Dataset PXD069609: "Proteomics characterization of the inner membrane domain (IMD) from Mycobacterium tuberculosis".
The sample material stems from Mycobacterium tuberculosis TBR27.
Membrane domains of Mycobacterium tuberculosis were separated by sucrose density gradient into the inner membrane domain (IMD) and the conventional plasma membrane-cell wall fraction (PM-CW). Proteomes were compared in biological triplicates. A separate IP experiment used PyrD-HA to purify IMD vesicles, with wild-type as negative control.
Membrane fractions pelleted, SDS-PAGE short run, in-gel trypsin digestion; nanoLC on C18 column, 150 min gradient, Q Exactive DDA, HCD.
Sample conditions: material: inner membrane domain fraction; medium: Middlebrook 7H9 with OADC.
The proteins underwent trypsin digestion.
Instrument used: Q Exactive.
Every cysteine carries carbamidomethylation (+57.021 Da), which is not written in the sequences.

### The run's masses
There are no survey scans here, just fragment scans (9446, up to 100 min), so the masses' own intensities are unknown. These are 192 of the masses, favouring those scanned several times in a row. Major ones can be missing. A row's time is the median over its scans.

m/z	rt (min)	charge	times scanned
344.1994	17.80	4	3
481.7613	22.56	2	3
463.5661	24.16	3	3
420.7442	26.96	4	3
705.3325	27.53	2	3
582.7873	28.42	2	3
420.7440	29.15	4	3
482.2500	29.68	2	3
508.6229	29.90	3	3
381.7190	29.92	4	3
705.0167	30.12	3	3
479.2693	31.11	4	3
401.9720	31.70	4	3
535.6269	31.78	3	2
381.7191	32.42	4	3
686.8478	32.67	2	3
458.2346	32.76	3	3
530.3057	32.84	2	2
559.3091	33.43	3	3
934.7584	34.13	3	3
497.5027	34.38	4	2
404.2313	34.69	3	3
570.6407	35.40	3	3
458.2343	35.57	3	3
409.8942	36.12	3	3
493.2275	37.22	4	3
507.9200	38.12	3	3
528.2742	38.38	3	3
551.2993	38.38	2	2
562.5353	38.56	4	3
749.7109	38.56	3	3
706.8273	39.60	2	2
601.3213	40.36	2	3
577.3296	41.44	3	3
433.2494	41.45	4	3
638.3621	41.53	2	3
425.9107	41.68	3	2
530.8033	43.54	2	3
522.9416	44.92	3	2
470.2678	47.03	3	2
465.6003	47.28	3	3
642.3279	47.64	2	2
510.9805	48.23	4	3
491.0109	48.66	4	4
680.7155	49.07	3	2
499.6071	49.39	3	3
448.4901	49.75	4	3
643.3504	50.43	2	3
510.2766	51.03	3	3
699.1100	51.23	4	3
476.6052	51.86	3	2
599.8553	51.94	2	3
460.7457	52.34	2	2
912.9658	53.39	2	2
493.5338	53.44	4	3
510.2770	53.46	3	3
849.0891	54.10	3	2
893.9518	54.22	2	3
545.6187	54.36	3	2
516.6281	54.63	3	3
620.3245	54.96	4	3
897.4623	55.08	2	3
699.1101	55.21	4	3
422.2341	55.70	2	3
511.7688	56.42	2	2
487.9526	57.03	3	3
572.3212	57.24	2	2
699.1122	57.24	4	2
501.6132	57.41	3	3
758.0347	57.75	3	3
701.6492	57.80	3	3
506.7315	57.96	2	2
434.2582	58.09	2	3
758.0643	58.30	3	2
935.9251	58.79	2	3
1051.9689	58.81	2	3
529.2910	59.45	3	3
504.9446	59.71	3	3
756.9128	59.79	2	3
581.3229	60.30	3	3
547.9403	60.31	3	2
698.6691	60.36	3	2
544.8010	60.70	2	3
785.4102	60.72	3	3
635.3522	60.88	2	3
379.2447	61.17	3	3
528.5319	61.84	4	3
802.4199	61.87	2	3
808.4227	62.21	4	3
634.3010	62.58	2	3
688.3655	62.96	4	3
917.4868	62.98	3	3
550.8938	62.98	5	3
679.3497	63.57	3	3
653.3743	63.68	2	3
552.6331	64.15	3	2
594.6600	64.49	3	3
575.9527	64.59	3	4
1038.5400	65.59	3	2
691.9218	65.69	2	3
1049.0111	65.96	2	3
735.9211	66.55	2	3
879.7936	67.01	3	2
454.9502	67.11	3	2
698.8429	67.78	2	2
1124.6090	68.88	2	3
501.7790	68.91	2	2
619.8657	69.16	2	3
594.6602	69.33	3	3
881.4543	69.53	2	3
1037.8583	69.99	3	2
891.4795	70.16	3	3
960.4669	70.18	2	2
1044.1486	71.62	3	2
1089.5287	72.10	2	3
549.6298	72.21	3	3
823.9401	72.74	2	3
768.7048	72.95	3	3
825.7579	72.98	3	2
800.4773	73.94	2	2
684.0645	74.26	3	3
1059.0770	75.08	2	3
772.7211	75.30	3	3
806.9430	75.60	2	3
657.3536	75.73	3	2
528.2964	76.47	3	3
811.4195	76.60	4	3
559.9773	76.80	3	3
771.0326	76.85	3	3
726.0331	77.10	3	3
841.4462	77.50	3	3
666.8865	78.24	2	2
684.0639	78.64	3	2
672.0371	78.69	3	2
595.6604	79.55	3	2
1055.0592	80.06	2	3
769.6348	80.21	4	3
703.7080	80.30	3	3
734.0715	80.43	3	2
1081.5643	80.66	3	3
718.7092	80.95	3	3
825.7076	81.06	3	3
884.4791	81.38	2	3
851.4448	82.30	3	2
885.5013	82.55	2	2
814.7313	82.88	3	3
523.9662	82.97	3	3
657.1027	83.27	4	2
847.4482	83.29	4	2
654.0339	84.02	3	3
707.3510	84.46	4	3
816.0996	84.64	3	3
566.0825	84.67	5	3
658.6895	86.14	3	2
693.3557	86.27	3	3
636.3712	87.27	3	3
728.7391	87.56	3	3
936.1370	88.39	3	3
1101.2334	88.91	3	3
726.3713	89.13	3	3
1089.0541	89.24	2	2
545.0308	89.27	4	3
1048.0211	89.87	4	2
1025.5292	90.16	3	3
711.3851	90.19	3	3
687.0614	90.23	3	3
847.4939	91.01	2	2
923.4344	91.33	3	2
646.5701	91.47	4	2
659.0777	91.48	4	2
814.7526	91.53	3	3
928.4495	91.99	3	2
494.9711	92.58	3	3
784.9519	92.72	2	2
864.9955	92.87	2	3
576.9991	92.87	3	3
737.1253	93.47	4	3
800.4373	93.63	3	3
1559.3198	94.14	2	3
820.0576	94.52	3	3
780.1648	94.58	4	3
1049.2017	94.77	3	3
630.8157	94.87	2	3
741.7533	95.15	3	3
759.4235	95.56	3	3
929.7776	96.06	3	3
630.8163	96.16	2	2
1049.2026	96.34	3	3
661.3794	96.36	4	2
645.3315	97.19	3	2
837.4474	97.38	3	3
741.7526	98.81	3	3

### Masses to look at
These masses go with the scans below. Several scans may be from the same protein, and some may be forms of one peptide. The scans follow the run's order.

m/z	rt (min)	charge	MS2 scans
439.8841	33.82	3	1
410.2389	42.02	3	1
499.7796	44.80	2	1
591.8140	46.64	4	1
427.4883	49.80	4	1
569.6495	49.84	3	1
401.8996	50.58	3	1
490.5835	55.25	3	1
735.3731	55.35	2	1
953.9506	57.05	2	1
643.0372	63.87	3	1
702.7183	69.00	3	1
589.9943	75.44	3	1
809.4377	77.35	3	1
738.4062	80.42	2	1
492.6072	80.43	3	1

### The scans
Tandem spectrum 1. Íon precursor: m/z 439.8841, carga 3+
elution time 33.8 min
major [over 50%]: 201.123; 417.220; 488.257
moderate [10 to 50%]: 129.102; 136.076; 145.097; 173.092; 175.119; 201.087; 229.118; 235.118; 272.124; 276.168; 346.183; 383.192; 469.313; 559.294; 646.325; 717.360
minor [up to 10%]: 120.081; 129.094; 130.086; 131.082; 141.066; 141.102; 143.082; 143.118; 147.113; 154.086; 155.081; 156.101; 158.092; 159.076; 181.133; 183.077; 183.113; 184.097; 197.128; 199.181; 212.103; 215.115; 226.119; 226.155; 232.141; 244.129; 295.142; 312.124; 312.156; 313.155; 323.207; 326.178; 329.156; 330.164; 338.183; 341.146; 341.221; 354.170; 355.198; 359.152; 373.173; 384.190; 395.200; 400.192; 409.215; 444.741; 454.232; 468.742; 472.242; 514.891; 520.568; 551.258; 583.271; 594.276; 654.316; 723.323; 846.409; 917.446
Ions assigned: 175.119 (y1); 232.141 (y2); 346.183 (y3); 417.220 (y4); 488.257 (y5); 559.294 (y6); 646.325 (y7); 717.360 (y8); 846.409 (y9); 917.446 (y10); 229.118 (b2); 330.164 (b3); 472.242 (b5); 158.092 (y1-NH3); 215.115 (y2-NH3); 329.156 (y3-NH3); 400.192 (y4-NH3); 312.156 (b3-H2O); 383.192 (b4-H2O); 454.232 (b5-H2O); 583.271 (b6-H2O); 654.316 (b7-H2O); 201.123 (a2); 131.082 (int. AS-CO); 141.066 (int. AS-H2O); 143.082 (int. AA); 145.097 (int. TA-CO); 155.081 (int. TA-H2O); 159.076 (int. AS); 173.092 (int. TA); 183.077 (int. AE-H2O); 201.087 (int. AE); 226.119 (int. TAA-H2O); 244.129 (int. TAA); 272.124 (int. AAE); 359.152 (int. AEAS); 373.173 (int. TAAE)
Call: DLTAAEASAAANGR
ID confidence: 0.99
Other contenders: none in contention
Protein: tRNA pseudouridine synthase B (truB, P9WHP7)

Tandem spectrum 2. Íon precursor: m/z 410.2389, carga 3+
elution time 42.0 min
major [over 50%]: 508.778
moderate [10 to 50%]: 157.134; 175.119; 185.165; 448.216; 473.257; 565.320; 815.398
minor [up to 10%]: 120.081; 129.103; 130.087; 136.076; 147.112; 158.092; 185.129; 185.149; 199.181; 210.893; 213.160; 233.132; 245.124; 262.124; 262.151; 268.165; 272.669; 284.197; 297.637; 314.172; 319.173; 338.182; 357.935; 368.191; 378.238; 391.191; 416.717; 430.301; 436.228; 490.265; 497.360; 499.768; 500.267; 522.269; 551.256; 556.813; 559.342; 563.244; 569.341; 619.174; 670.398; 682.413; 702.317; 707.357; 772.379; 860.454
Ions assigned: 175.119 (y1); 262.151 (y2); 319.173 (y3); 448.216 (y4); 563.244 (y5); 416.717 (y7++); 473.257 (y8++); 508.778 (y9++); 565.320 (y10++); 213.160 (b2); 284.197 (b3); 158.092 (y1-NH3); 245.124 (y2-NH3); 702.317 (y6-NH3); 815.398 (y7-NH3); 499.768 (y9-H2O++); 500.267 (y9-NH3++); 556.813 (y10-NH3++); 185.165 (a2); 157.134 (int. IA-CO); 185.129 (int. IA)
Call: VIALLRDEGSR
ID confidence: 0.99
Other contenders: none in contention
Protein: tRNA pseudouridine synthase B (truB, P9WHP7)

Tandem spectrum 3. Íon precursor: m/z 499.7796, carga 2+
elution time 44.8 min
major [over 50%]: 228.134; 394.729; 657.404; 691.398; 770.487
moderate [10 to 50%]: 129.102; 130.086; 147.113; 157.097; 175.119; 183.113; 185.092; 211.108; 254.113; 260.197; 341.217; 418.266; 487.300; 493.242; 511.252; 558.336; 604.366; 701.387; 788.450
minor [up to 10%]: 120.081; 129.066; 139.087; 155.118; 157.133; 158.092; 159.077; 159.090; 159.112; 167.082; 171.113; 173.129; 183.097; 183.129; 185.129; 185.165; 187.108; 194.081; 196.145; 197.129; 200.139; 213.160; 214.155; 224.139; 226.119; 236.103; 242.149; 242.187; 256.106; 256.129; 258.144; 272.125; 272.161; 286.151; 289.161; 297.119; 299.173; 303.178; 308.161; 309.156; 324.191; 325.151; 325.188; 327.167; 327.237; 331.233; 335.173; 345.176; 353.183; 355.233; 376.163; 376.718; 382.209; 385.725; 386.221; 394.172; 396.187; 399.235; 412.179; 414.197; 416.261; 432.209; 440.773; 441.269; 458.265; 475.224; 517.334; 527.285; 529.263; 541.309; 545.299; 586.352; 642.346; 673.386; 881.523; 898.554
Ions assigned: 147.113 (y1); 260.197 (y2); 331.233 (y3); 418.266 (y4); 517.334 (y5); 604.366 (y6); 691.398 (y7); 788.450 (y8); 394.729 (y8++); 211.108 (b2); 308.161 (b3); 129.102 (y1-H2O); 130.086 (y1-NH3); 242.187 (y2-H2O); 586.352 (y6-H2O); 673.386 (y7-H2O); 385.725 (y8-H2O++); 194.081 (b2-NH3); 183.113 (a2); 157.097 (int. PS-CO); 157.133 (int. AI-CO); 159.077 (int. SA); 159.112 (int. SV-CO); 167.082 (int. PS-H2O); 185.092 (int. PS); 185.129 (int. AI); 187.108 (int. SV); 197.129 (int. VP); 254.113 (int. PSS-H2O); 258.144 (int. VSA); 272.125 (int. PSS); 272.161 (int. SAI); 345.176 (int. SVSA); 529.263 (int. PSSVSA); 386.221 (y8-H2O++ isotope)
Call: (-17.03)-QVPSSVSAIK
ID confidence: 0.99
Other contenders: none in contention
Protein: tRNA pseudouridine synthase B (truB, P9WHP7)

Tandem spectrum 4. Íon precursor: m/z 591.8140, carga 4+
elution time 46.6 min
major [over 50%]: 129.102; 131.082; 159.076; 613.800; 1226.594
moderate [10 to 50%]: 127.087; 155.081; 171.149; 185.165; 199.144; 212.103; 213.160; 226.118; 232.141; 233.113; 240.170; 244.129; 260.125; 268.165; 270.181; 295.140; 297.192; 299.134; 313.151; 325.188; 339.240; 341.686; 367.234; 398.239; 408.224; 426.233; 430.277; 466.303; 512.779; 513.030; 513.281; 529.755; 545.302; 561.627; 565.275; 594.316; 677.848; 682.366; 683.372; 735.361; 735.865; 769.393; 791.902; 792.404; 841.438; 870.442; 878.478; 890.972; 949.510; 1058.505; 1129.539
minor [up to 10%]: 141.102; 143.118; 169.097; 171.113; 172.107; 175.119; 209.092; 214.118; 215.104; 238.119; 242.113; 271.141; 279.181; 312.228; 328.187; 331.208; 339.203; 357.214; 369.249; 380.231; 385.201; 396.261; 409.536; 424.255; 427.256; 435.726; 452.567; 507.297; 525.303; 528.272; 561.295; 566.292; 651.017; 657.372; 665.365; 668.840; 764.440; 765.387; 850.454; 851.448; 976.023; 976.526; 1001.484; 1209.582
Ions assigned: 175.119 (y1); 232.141 (y2); 331.208 (y3); 430.277 (y4); 545.302 (y5); 682.366 (y6); 341.686 (y6++); 769.393 (y7); 385.201 (y7++); 870.442 (y8); 435.726 (y8++); 1001.484 (y9); 1058.505 (y10); 529.755 (y10++); 1129.539 (y11); 565.275 (y11++); 1226.594 (y12); 613.800 (y12++); 409.536 (y12+++); 677.848 (y13++); 735.361 (y14++); 791.902 (y15++); 528.272 (y15+++); 841.438 (y16++); 561.295 (y16+++); 890.972 (y17++); 594.316 (y17+++); 976.023 (y19++); 651.017 (y19+++); 159.076 (b2); 260.125 (b3); 683.372 (b8); 668.840 (y13-H2O++); 242.113 (b3-H2O); 299.134 (b4-H2O); 566.292 (b7-H2O); 665.365 (b8-H2O); 131.082 (a2); 127.087 (int. GP-CO); 141.102 (int. PA-CO); 143.118 (int. GI-CO); 155.081 (int. GP); 169.097 (int. PA); 171.113 (int. GI); 171.149 (int. VV-CO); 185.165 (int. IV-CO); 199.144 (int. VV); 212.103 (int. GPG); 213.160 (int. IV); 215.104 (int. DV); 226.118 (int. PAG); 244.129 (int. DK); 268.165 (int. PGI); 270.181 (int. GIV); 297.192 (int. KPA); 312.228 (int. IVV); 313.151 (int. TGPG); 325.188 (int. GPGI); 328.187 (int. VID); 357.214 (int. IDK); 367.234 (int. PGIV); 369.249 (int. GIVV); 427.256 (int. VVID); 466.303 (int. PGIVV); 561.627 (y16+++ isotope); 735.865 (y14++ isotope); 792.404 (y15++ isotope); 976.526 (y19++ isotope)
Call: SATGPGIVVIDKPAGMTSHDVVGR
ID confidence: 0.99
Other contenders: none in contention
Protein: tRNA pseudouridine synthase B (truB, P9WHP7)

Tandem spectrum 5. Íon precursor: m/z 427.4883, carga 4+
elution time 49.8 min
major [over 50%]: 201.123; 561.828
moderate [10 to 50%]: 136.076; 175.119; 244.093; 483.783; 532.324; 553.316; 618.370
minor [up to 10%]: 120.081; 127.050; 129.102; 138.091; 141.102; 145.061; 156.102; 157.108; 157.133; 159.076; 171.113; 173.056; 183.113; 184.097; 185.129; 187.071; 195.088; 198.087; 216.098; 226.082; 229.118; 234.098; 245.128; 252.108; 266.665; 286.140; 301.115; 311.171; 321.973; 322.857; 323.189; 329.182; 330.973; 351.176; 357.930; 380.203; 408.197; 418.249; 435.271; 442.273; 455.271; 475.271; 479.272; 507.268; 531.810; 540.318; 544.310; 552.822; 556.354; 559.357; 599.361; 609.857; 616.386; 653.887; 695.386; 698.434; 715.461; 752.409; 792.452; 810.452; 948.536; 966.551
Ions assigned: 175.119 (y1); 616.386 (y5); 715.461 (y6); 455.271 (y8++); 966.551 (y9); 483.783 (y9++); 322.857 (y9+++); 561.828 (y11++); 618.370 (y12++); 653.887 (y13++); 229.118 (b2); 286.140 (b3); 157.108 (y1-H2O); 599.361 (y5-NH3); 698.434 (y6-NH3); 418.249 (y7-NH3++); 475.271 (y9-NH3++); 552.822 (y11-H2O++); 553.316 (y11-NH3++); 609.857 (y12-NH3++); 201.123 (a2); 145.061 (int. GD-CO); 157.133 (int. AL-CO); 159.076 (int. DA-CO); 171.113 (int. LG); 173.056 (int. GD); 185.129 (int. AL); 187.071 (int. DA); 195.088 (int. GH); 244.093 (int. GDA); 252.108 (int. GGH); 351.176 (int. VGGH); 442.273 (int. TALR)
Call: DLGDALGVGGHVTALRR
ID confidence: 0.99
Other contenders: none in contention
Protein: tRNA pseudouridine synthase B (truB, P9WHP7)

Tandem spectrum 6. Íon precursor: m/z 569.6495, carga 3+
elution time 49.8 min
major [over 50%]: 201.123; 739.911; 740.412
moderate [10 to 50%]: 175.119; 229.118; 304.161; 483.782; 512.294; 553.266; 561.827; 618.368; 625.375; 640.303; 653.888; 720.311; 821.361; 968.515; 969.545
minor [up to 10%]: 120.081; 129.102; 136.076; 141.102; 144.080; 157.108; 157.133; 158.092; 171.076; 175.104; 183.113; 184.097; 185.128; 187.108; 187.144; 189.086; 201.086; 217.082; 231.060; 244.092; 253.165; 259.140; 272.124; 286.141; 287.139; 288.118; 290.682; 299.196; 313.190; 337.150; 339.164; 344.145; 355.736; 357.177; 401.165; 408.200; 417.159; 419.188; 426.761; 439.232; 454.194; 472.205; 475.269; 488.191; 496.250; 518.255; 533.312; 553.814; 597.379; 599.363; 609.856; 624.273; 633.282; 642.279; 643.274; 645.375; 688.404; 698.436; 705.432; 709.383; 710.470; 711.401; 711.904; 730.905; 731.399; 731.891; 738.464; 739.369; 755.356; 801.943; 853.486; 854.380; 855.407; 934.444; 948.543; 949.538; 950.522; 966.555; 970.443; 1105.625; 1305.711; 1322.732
The same neutral mass as scan 5, at another charge and at about the same time. Recurring here: scan 5's b2, b3, y1, y9, y9++, y11++, y12++ and y13++.
Ions assigned: 175.119 (y1); 426.761 (y7++); 966.555 (y9); 483.782 (y9++); 533.312 (y10++); 561.827 (y11++); 618.368 (y12++); 653.888 (y13++); 711.401 (y14++); 739.911 (y15++); 229.118 (b2); 286.141 (b3); 401.165 (b4); 472.205 (b5); 157.108 (y1-H2O); 158.092 (y1-NH3); 599.363 (y5-NH3); 698.436 (y6-NH3); 948.543 (y9-H2O); 949.538 (y9-NH3); 475.269 (y9-NH3++); 1105.625 (y11-NH3); 609.856 (y12-NH3++); 645.375 (y13-NH3++); 730.905 (y15-H2O++); 731.399 (y15-NH3++); 454.194 (b5-H2O); 201.123 (a2); 157.133 (int. AL-CO); 185.128 (int. AL); 244.092 (int. GDA); 357.177 (int. LGDA); 287.139 (b3 isotope); 711.904 (y14++ isotope); 731.891 (y15-NH3++ isotope); 740.412 (y15++ isotope)
Call: DLGDALGVGGHVTALRR
ID confidence: 0.99
Other contenders: none in contention
Protein: tRNA pseudouridine synthase B (truB, P9WHP7)

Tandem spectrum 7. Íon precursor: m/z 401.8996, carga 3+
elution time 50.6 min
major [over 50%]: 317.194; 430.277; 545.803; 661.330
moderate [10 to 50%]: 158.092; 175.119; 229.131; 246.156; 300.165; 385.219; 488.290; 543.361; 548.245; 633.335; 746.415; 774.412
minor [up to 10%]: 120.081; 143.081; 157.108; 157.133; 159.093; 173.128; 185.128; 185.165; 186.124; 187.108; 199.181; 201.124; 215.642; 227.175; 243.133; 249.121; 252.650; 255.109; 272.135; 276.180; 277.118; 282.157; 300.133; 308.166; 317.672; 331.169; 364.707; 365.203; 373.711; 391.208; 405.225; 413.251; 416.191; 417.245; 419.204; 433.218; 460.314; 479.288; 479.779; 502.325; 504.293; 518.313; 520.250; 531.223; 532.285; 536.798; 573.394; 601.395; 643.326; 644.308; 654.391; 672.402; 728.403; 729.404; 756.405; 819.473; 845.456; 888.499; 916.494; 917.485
Ions assigned: 175.119 (y1); 246.156 (y2); 317.194 (y3); 430.277 (y4); 215.642 (y4++); 543.361 (y5); 672.402 (y6); 819.473 (y7); 488.290 (y8++); 545.803 (y9++); 385.219 (b3); 532.285 (b4); 661.330 (b5); 331.169 (b5++); 774.412 (b6); 157.108 (y1-H2O); 158.092 (y1-NH3); 229.131 (y2-NH3); 300.165 (y3-NH3); 413.251 (y4-NH3); 654.391 (y6-H2O); 479.288 (y8-H2O++); 536.798 (y9-H2O++); 643.326 (b5-H2O); 644.308 (b5-NH3); 756.405 (b6-H2O); 201.124 (a2); 504.293 (a4); 633.335 (a5); 746.415 (a6); 143.081 (int. AA); 157.133 (int. LA-CO); 185.128 (int. LA); 199.181 (int. LL-CO); 227.175 (int. LL); 243.133 (int. EL); 249.121 (int. FE-CO); 272.135 (int. DR); 277.118 (int. FE); 419.204 (int. DRF); 433.218 (int. RFE); 548.245 (int. DRFE); 120.081 (F immonium); 159.093 (y1-NH3 isotope)
Call: IDRFELLAAR
ID confidence: 0.99
Other contenders: none in contention
Protein: tRNA pseudouridine synthase B (truB, P9WHP7)

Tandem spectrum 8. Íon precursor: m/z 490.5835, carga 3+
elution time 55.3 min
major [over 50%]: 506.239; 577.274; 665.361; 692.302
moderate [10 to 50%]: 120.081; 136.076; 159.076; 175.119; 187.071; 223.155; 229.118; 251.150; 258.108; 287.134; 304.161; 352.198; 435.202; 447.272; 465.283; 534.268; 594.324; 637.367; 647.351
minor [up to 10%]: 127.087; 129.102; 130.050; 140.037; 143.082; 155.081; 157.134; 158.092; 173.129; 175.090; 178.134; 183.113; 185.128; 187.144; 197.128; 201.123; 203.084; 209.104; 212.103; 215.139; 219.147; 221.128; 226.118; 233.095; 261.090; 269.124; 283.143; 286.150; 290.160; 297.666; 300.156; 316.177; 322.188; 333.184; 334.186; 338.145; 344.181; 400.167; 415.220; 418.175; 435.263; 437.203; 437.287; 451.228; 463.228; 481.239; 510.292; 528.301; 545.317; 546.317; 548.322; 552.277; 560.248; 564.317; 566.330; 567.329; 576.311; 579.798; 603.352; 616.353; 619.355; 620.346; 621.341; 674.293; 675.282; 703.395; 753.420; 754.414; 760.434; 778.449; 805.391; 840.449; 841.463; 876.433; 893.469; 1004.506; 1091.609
Ions assigned: 175.119 (y1); 304.161 (y2); 435.202 (y3); 506.239 (y4); 577.274 (y5); 692.302 (y6); 805.391 (y7); 251.150 (b2); 352.198 (b3); 465.283 (b4); 594.324 (b5); 297.666 (b5++); 665.361 (b6); 333.184 (b6++); 778.449 (b7); 893.469 (b8); 158.092 (y1-NH3); 286.150 (y2-H2O); 287.134 (y2-NH3); 418.175 (y3-NH3); 560.248 (y5-NH3); 674.293 (y6-H2O); 675.282 (y6-NH3); 338.145 (y6-NH3++); 334.186 (b3-H2O); 447.272 (b4-H2O); 576.311 (b5-H2O); 647.351 (b6-H2O); 760.434 (b7-H2O); 223.155 (a2); 437.287 (a4); 566.330 (a5); 637.367 (a6); 143.082 (int. AA); 157.134 (int. AI-CO); 159.076 (int. DA-CO); 175.090 (int. AM-CO); 185.128 (int. AI); 187.071 (int. DA); 187.144 (int. LT-CO); 197.128 (int. LT-H2O); 201.123 (int. ID-CO); 203.084 (int. AM); 215.139 (int. LT); 229.118 (int. ID); 233.095 (int. ME-CO); 258.108 (int. DAA); 261.090 (int. ME); 300.156 (int. AID); 344.181 (int. TIE); 415.220 (int. TIEA)
Call: HLTIEAIDAAMER
ID confidence: 0.99
Other contenders: none in contention
Protein: tRNA pseudouridine synthase B (truB, P9WHP7)

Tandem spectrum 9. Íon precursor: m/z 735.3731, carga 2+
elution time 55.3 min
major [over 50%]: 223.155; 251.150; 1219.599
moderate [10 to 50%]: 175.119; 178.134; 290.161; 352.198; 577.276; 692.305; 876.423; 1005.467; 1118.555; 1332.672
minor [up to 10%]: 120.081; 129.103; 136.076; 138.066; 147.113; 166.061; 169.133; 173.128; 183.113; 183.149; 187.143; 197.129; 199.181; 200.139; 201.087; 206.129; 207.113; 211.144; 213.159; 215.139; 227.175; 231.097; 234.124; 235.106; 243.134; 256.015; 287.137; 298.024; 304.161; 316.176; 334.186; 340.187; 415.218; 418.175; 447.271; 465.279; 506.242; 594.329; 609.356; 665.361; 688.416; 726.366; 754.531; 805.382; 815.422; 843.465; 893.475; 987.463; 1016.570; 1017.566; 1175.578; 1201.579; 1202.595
The same neutral mass as scan 8, in a different charge state and at about the same time. Shared peaks include that scan's b6, b8, y1, y2, y4, y5, y6 and y7.
Ions assigned: 175.119 (y1); 304.161 (y2); 506.242 (y4); 577.276 (y5); 692.305 (y6); 805.382 (y7); 876.423 (y8); 1005.467 (y9); 1118.555 (y10); 1219.599 (y11); 1332.672 (y12); 251.150 (b2); 352.198 (b3); 465.279 (b4); 594.329 (b5); 665.361 (b6); 893.475 (b8); 287.137 (y2-NH3); 418.175 (y3-NH3); 987.463 (y9-H2O); 1201.579 (y11-H2O); 334.186 (b3-H2O); 447.271 (b4-H2O); 223.155 (a2); 726.366 (p-H2O++); 187.143 (int. LT-CO); 197.129 (int. LT-H2O); 201.087 (int. EA); 215.139 (int. LT); 243.134 (int. IE); 415.218 (int. TIEA); 1202.595 (y11-H2O isotope)
Call: HLTIEAIDAAMER
ID confidence: 0.99
Other contenders: none in contention
Protein: tRNA pseudouridine synthase B (truB, P9WHP7)

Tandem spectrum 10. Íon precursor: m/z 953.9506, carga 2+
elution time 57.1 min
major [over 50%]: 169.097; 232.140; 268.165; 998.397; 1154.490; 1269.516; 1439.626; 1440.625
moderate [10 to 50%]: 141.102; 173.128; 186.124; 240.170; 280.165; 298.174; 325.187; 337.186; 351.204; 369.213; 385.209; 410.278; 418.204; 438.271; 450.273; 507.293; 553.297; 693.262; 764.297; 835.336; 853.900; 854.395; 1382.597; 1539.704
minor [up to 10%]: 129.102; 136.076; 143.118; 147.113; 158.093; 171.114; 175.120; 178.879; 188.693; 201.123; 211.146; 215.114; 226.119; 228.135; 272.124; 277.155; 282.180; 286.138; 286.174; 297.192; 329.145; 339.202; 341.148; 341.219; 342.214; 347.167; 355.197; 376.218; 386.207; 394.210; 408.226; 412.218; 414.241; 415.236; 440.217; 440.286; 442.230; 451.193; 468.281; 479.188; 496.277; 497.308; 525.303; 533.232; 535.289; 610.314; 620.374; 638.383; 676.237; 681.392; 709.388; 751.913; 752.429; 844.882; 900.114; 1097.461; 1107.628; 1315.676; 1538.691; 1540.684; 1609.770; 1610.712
Ions assigned: 175.120 (y1); 232.140 (y2); 347.167 (y3); 418.204 (y4); 533.232 (y5); 693.262 (y6); 764.297 (y7); 835.336 (y8); 998.397 (y9); 1097.461 (y10); 1154.490 (y11); 1269.516 (y12); 1382.597 (y13); 1439.626 (y14); 1538.691 (y15); 853.900 (y17++); 201.123 (b2); 298.174 (b3); 369.213 (b4); 468.281 (b5); 525.303 (b6); 638.383 (b7); 158.093 (y1-NH3); 215.114 (y2-NH3); 676.237 (y6-NH3); 844.882 (y17-H2O++); 280.165 (b3-H2O); 351.204 (b4-H2O); 450.273 (b5-H2O); 507.293 (b6-H2O); 620.374 (b7-H2O); 173.128 (a2); 341.219 (a4); 440.286 (a5); 497.308 (a6); 141.102 (int. PA-CO); 143.118 (int. AV-CO); 169.097 (int. PA); 171.114 (int. AV); 211.146 (int. LP); 228.135 (int. AVG); 268.165 (int. PAV); 272.124 (int. DGV); 282.180 (int. LPA); 286.138 (int. GID); 325.187 (int. PAVG); 385.209 (int. VGID); 438.271 (int. PAVGI); 553.297 (int. PAVGID); 136.076 (Y immonium); 386.207 (int. VGID isotope); 854.395 (y17++ isotope); 1440.625 (y14 isotope); 1539.704 (y15 isotope); 1540.684 (y15 2nd isotope)
Call: SLPAVGIDGVYAACDADGR
ID confidence: 0.99
Other contenders: none in contention
Protein: tRNA pseudouridine synthase B (truB, P9WHP7)

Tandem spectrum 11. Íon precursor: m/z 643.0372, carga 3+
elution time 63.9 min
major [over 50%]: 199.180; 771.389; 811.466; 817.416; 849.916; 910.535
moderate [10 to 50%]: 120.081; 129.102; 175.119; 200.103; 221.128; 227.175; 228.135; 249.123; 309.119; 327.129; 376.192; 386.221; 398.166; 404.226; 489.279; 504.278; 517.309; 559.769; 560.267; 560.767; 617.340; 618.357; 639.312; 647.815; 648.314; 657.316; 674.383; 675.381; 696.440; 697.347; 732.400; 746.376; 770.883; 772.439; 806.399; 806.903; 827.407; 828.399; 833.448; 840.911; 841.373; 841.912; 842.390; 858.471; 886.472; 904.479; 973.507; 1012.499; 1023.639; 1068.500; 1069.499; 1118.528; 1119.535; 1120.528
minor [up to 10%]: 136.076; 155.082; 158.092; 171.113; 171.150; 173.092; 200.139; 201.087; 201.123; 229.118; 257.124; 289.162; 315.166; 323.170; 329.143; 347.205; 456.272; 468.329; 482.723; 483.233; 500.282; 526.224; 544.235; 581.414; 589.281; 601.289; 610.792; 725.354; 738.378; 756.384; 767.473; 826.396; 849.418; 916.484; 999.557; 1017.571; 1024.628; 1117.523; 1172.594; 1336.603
Ions assigned: 175.119 (y1); 347.205 (y3); 404.226 (y4); 517.309 (y5); 618.357 (y6); 675.381 (y7); 732.400 (y8); 833.448 (y9); 904.479 (y10); 1017.571 (y11); 468.329 (b4); 581.414 (b5); 696.440 (b6); 811.466 (b7); 910.535 (b8); 158.092 (y1-NH3); 500.282 (y5-NH3); 886.472 (y10-H2O); 999.557 (y11-H2O); 120.081 (b2-NH3++)
Call: RVVIIDDVLATGGTIGATR
ID confidence: 0.99
Other contenders: none in contention
Protein: Adenine phosphoribosyltransferase (apt, P9WQ07)

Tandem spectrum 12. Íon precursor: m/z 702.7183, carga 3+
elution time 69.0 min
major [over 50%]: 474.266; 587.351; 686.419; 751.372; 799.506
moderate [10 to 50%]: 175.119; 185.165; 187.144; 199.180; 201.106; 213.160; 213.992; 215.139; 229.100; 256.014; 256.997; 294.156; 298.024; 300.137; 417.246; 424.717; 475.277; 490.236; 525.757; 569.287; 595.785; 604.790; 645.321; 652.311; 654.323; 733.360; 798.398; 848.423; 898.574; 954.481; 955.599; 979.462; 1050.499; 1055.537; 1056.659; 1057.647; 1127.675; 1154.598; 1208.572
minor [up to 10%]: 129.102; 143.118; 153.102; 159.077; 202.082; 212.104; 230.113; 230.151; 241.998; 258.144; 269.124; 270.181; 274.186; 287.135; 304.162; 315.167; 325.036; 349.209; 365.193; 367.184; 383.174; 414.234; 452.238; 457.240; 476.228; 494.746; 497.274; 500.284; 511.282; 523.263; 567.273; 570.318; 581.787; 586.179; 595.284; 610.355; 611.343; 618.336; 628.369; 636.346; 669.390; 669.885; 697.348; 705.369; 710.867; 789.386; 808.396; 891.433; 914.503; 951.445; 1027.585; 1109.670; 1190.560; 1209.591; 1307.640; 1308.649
Ions assigned: 175.119 (y1); 304.162 (y2); 417.246 (y3); 474.266 (y4); 587.351 (y5); 686.419 (y6); 799.506 (y7); 898.574 (y8); 955.599 (y9); 1127.675 (y11); 294.156 (b3); 365.193 (b4); 523.263 (b6); 636.346 (b7); 751.372 (b8); 848.423 (b9); 424.717 (b9++); 979.462 (b10); 490.236 (b10++); 1050.499 (b11); 525.757 (b11++); 1208.572 (b13); 604.790 (b13++); 1307.640 (b14); 654.323 (b14++); 710.867 (b15++); 287.135 (y2-NH3); 457.240 (y4-NH3); 669.390 (y6-NH3); 1109.670 (y11-H2O); 618.336 (b7-H2O); 733.360 (b8-H2O); 367.184 (b8-H2O++); 567.273 (b12-H2O++); 1190.560 (b13-H2O); 595.785 (b13-H2O++); 645.321 (b14-H2O++); 129.102 (a2); 159.077 (int. GT); 185.165 (int. VL-CO); 187.144 (int. TL-CO); 201.106 (int. PM-CO); 212.104 (int. AGT-H2O); 213.160 (int. VL); 215.139 (int. TL); 229.100 (int. PM); 230.113 (int. AGT); 258.144 (int. TGV); 270.181 (int. GVL); 300.137 (int. PMA); 475.277 (y4 isotope); 1209.591 (b13 isotope); 1308.649 (b14 isotope)
Call: VGHAGTLDPMATGVLVIGIER
ID confidence: 0.99
Other contenders: none in contention
Protein: tRNA pseudouridine synthase B (truB, P9WHP7)

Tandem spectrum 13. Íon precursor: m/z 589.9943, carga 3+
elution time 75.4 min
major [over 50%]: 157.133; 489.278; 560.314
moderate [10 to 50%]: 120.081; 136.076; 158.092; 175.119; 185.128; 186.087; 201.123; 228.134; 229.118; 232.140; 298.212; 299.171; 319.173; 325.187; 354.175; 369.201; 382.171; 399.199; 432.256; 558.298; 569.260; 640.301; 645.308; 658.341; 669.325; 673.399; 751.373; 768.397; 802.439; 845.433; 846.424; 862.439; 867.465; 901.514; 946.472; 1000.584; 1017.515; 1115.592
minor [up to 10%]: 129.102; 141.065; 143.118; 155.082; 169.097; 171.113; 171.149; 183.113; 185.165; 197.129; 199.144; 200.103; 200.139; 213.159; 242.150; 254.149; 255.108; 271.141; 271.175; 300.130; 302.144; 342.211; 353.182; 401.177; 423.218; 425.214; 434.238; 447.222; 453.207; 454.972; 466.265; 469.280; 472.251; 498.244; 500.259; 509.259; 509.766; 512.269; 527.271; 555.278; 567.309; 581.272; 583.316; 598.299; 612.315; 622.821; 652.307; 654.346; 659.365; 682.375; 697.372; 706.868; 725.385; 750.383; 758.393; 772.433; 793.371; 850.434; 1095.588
Ions assigned: 175.119 (y1); 232.140 (y2); 319.173 (y3); 432.256 (y4); 489.278 (y5); 560.314 (y6); 673.399 (y7); 802.439 (y8); 901.514 (y9); 1000.584 (y10); 186.087 (b3); 300.130 (b4); 399.199 (b5); 598.299 (b8); 669.325 (b9); 768.397 (b10); 867.465 (b11); 1095.588 (b13); 302.144 (y3-NH3); 472.251 (y5-NH3); 382.171 (b5-NH3); 453.207 (b6-NH3); 581.272 (b8-NH3); 652.307 (b9-NH3); 750.383 (b10-H2O); 751.373 (b10-NH3); 850.434 (b11-NH3); 158.092 (a3); 143.118 (int. VA-CO); 157.133 (int. LA-CO); 171.113 (int. VA); 171.149 (int. VV-CO); 183.113 (int. LS-H2O); 185.128 (int. LA); 199.144 (int. VV); 200.103 (int. AGA); 201.123 (int. LS); 228.134 (int. VAG); 229.118 (int. VE); 242.150 (int. AAV); 271.141 (int. AGAA); 298.212 (int. VVV); 299.171 (int. VAGA)
Call: GGANVAGAAVVVELAGLSGR
ID confidence: 0.99
Other contenders: none in contention
Protein: Adenine phosphoribosyltransferase (apt, P9WQ07)

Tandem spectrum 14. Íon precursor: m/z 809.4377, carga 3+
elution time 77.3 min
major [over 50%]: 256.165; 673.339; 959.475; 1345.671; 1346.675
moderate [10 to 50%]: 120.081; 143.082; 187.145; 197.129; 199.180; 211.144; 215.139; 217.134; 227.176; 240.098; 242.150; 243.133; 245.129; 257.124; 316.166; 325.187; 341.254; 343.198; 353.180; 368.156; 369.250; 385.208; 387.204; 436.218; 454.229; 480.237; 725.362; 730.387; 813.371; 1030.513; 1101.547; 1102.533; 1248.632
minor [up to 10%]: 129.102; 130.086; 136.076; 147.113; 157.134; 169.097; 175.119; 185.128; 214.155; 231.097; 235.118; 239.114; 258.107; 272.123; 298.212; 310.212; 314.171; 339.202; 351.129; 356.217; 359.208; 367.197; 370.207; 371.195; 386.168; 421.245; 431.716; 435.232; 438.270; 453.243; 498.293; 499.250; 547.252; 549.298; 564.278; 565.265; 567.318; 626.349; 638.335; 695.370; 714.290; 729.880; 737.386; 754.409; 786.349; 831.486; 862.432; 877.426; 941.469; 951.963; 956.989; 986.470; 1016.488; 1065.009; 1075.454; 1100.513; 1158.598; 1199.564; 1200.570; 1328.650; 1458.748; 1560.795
Ions assigned: 147.113 (y1); 638.335 (y5); 725.362 (y6); 862.432 (y7); 431.716 (y7++); 959.475 (y8); 480.237 (y8++); 1030.513 (y9); 1101.547 (y10); 1248.632 (y11); 1345.671 (y12); 673.339 (y12++); 1458.748 (y13); 729.880 (y13++); 143.082 (b2); 256.165 (b3); 369.250 (b4); 498.293 (b5); 626.349 (b6); 754.409 (b7); 129.102 (y1-H2O); 130.086 (y1-NH3); 343.198 (y3-NH3); 941.469 (y8-H2O); 1328.650 (y12-NH3); 737.386 (b7-NH3); 341.254 (a4); 298.212 (int. ALL); 316.166 (int. PFA); 353.180 (int. LEQ-H2O); 356.217 (int. LLE); 368.156 (int. EQQ-H2O); 370.207 (int. QQL); 371.195 (int. LEQ); 386.168 (int. EQQ); 387.204 (int. PFAA); 499.250 (int. LEQQ); 120.081 (F immonium); 730.387 (y13++ isotope); 1102.533 (y10 isotope); 1346.675 (y12 isotope)
Call: AALLEQQLTLPFAAPHSMFNVK
ID confidence: 0.99
Other contenders: none in contention
Protein: Probable diacyglycerol O-acyltransferase tgs2 (tgs2, P9WKC7)

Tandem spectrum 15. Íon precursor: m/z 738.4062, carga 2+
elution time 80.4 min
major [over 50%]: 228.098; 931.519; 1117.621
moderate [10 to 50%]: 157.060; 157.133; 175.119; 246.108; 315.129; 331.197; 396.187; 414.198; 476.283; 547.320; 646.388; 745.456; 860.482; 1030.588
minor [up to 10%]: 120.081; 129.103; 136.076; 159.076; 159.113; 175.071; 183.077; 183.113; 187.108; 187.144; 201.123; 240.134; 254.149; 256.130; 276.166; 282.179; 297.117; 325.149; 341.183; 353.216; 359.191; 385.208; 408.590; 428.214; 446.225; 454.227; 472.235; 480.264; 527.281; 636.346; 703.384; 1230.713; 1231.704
Ions assigned: 175.119 (y1); 276.166 (y2); 476.283 (y4); 547.320 (y5); 646.388 (y6); 745.456 (y7); 860.482 (y8); 931.519 (y9); 1030.588 (y10); 1117.621 (y11); 1230.713 (y12); 175.071 (b2); 246.108 (b3); 359.191 (b4); 446.225 (b5); 157.060 (b2-H2O); 228.098 (b3-H2O); 341.183 (b4-H2O); 428.214 (b5-H2O); 527.281 (b6-H2O); 331.197 (a4); 159.076 (int. SA); 159.113 (int. SV-CO); 183.113 (int. IS-H2O); 187.108 (int. SV); 201.123 (int. IS); 385.208 (int. VADV); 1231.704 (y12 isotope)
Call: SSAISVADVVASLTR
ID confidence: 0.99
Other contenders: none in contention
Protein: Adenine phosphoribosyltransferase (apt, P9WQ07)

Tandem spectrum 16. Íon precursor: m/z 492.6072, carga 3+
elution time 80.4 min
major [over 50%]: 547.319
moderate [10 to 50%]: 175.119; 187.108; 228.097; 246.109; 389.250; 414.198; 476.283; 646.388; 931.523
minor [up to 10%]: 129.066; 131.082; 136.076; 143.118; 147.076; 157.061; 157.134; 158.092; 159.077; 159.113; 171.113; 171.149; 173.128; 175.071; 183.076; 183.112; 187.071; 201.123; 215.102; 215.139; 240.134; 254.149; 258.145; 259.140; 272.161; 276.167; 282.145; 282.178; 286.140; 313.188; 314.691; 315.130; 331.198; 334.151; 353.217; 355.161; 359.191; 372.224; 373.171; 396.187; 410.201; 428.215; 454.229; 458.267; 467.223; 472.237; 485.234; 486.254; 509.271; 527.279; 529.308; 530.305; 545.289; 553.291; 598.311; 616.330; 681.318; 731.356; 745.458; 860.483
Same neutral mass as scan 15, in a different charge state and at about the same time. Recurring here: scan 15's y1, y2, y4, y5, y6, y7, y8 and y9.
Ions assigned: 175.119 (y1); 276.167 (y2); 389.250 (y3); 476.283 (y4); 547.319 (y5); 646.388 (y6); 745.458 (y7); 860.483 (y8); 931.523 (y9); 175.071 (b2); 246.109 (b3); 359.191 (b4); 545.289 (b6); 616.330 (b7); 731.356 (b8); 158.092 (y1-NH3); 259.140 (y2-NH3); 372.224 (y3-NH3); 458.267 (y4-H2O); 529.308 (y5-H2O); 314.691 (y6-H2O++); 157.061 (b2-H2O); 228.097 (b3-H2O); 428.215 (b5-H2O); 527.279 (b6-H2O); 147.076 (a2); 331.198 (a4); 131.082 (int. SA-CO); 143.118 (int. VA-CO); 159.077 (int. SA); 159.113 (int. SV-CO); 171.113 (int. VA); 173.128 (int. IS-CO); 183.112 (int. IS-H2O); 187.071 (int. AD); 187.108 (int. SV); 201.123 (int. IS); 215.102 (int. DV); 215.139 (int. LT); 240.134 (int. SVA-H2O); 254.149 (int. SAI-H2O); 258.145 (int. SVA); 272.161 (int. SAI); 286.140 (int. VAD); 373.171 (int. SVAD); 530.305 (y5-H2O isotope)
Call: SSAISVADVVASLTR
ID confidence: 0.99
Other contenders: none in contention
Protein: Adenine phosphoribosyltransferase (apt, P9WQ07)

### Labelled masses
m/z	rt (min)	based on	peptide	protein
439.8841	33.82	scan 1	DLTAAEASAAANGR	truB
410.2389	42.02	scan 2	VIALLRDEGSR	truB
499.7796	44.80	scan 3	(-17.03)-QVPSSVSAIK	truB
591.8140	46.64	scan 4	SATGPGIVVIDKPAGMTSHDVVGR	truB
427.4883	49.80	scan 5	DLGDALGVGGHVTALRR	truB
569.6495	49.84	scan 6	DLGDALGVGGHVTALRR	truB
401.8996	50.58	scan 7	IDRFELLAAR	truB
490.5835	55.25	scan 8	HLTIEAIDAAMER	truB
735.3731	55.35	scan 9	HLTIEAIDAAMER	truB
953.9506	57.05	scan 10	SLPAVGIDGVYAACDADGR	truB
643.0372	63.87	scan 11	RVVIIDDVLATGGTIGATR	apt
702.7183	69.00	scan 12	VGHAGTLDPMATGVLVIGIER	truB
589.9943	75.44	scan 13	GGANVAGAAVVVELAGLSGR	apt
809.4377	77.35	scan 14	AALLEQQLTLPFAAPHSMFNVK	tgs2
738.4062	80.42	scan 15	SSAISVADVVASLTR	apt
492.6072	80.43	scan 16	SSAISVADVVASLTR	apt

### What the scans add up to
- Scans 1, 2, 3, 4, 5, 6, 7, 8, 9, 10 and 12: 9 peptides of tRNA pseudouridine synthase B (truB, P9WHP7). These scans cover residues 2-25, 35-55, 97-109, 116-125, 150-159, 185-201 and 240-283 of its 298 residues.
- Scans 11, 13, 15 and 16: 3 peptides of Adenine phosphoribosyltransferase (apt, P9WQ07). These scans cover residues 37-51, 155-173 and 179-198 of its 212 residues.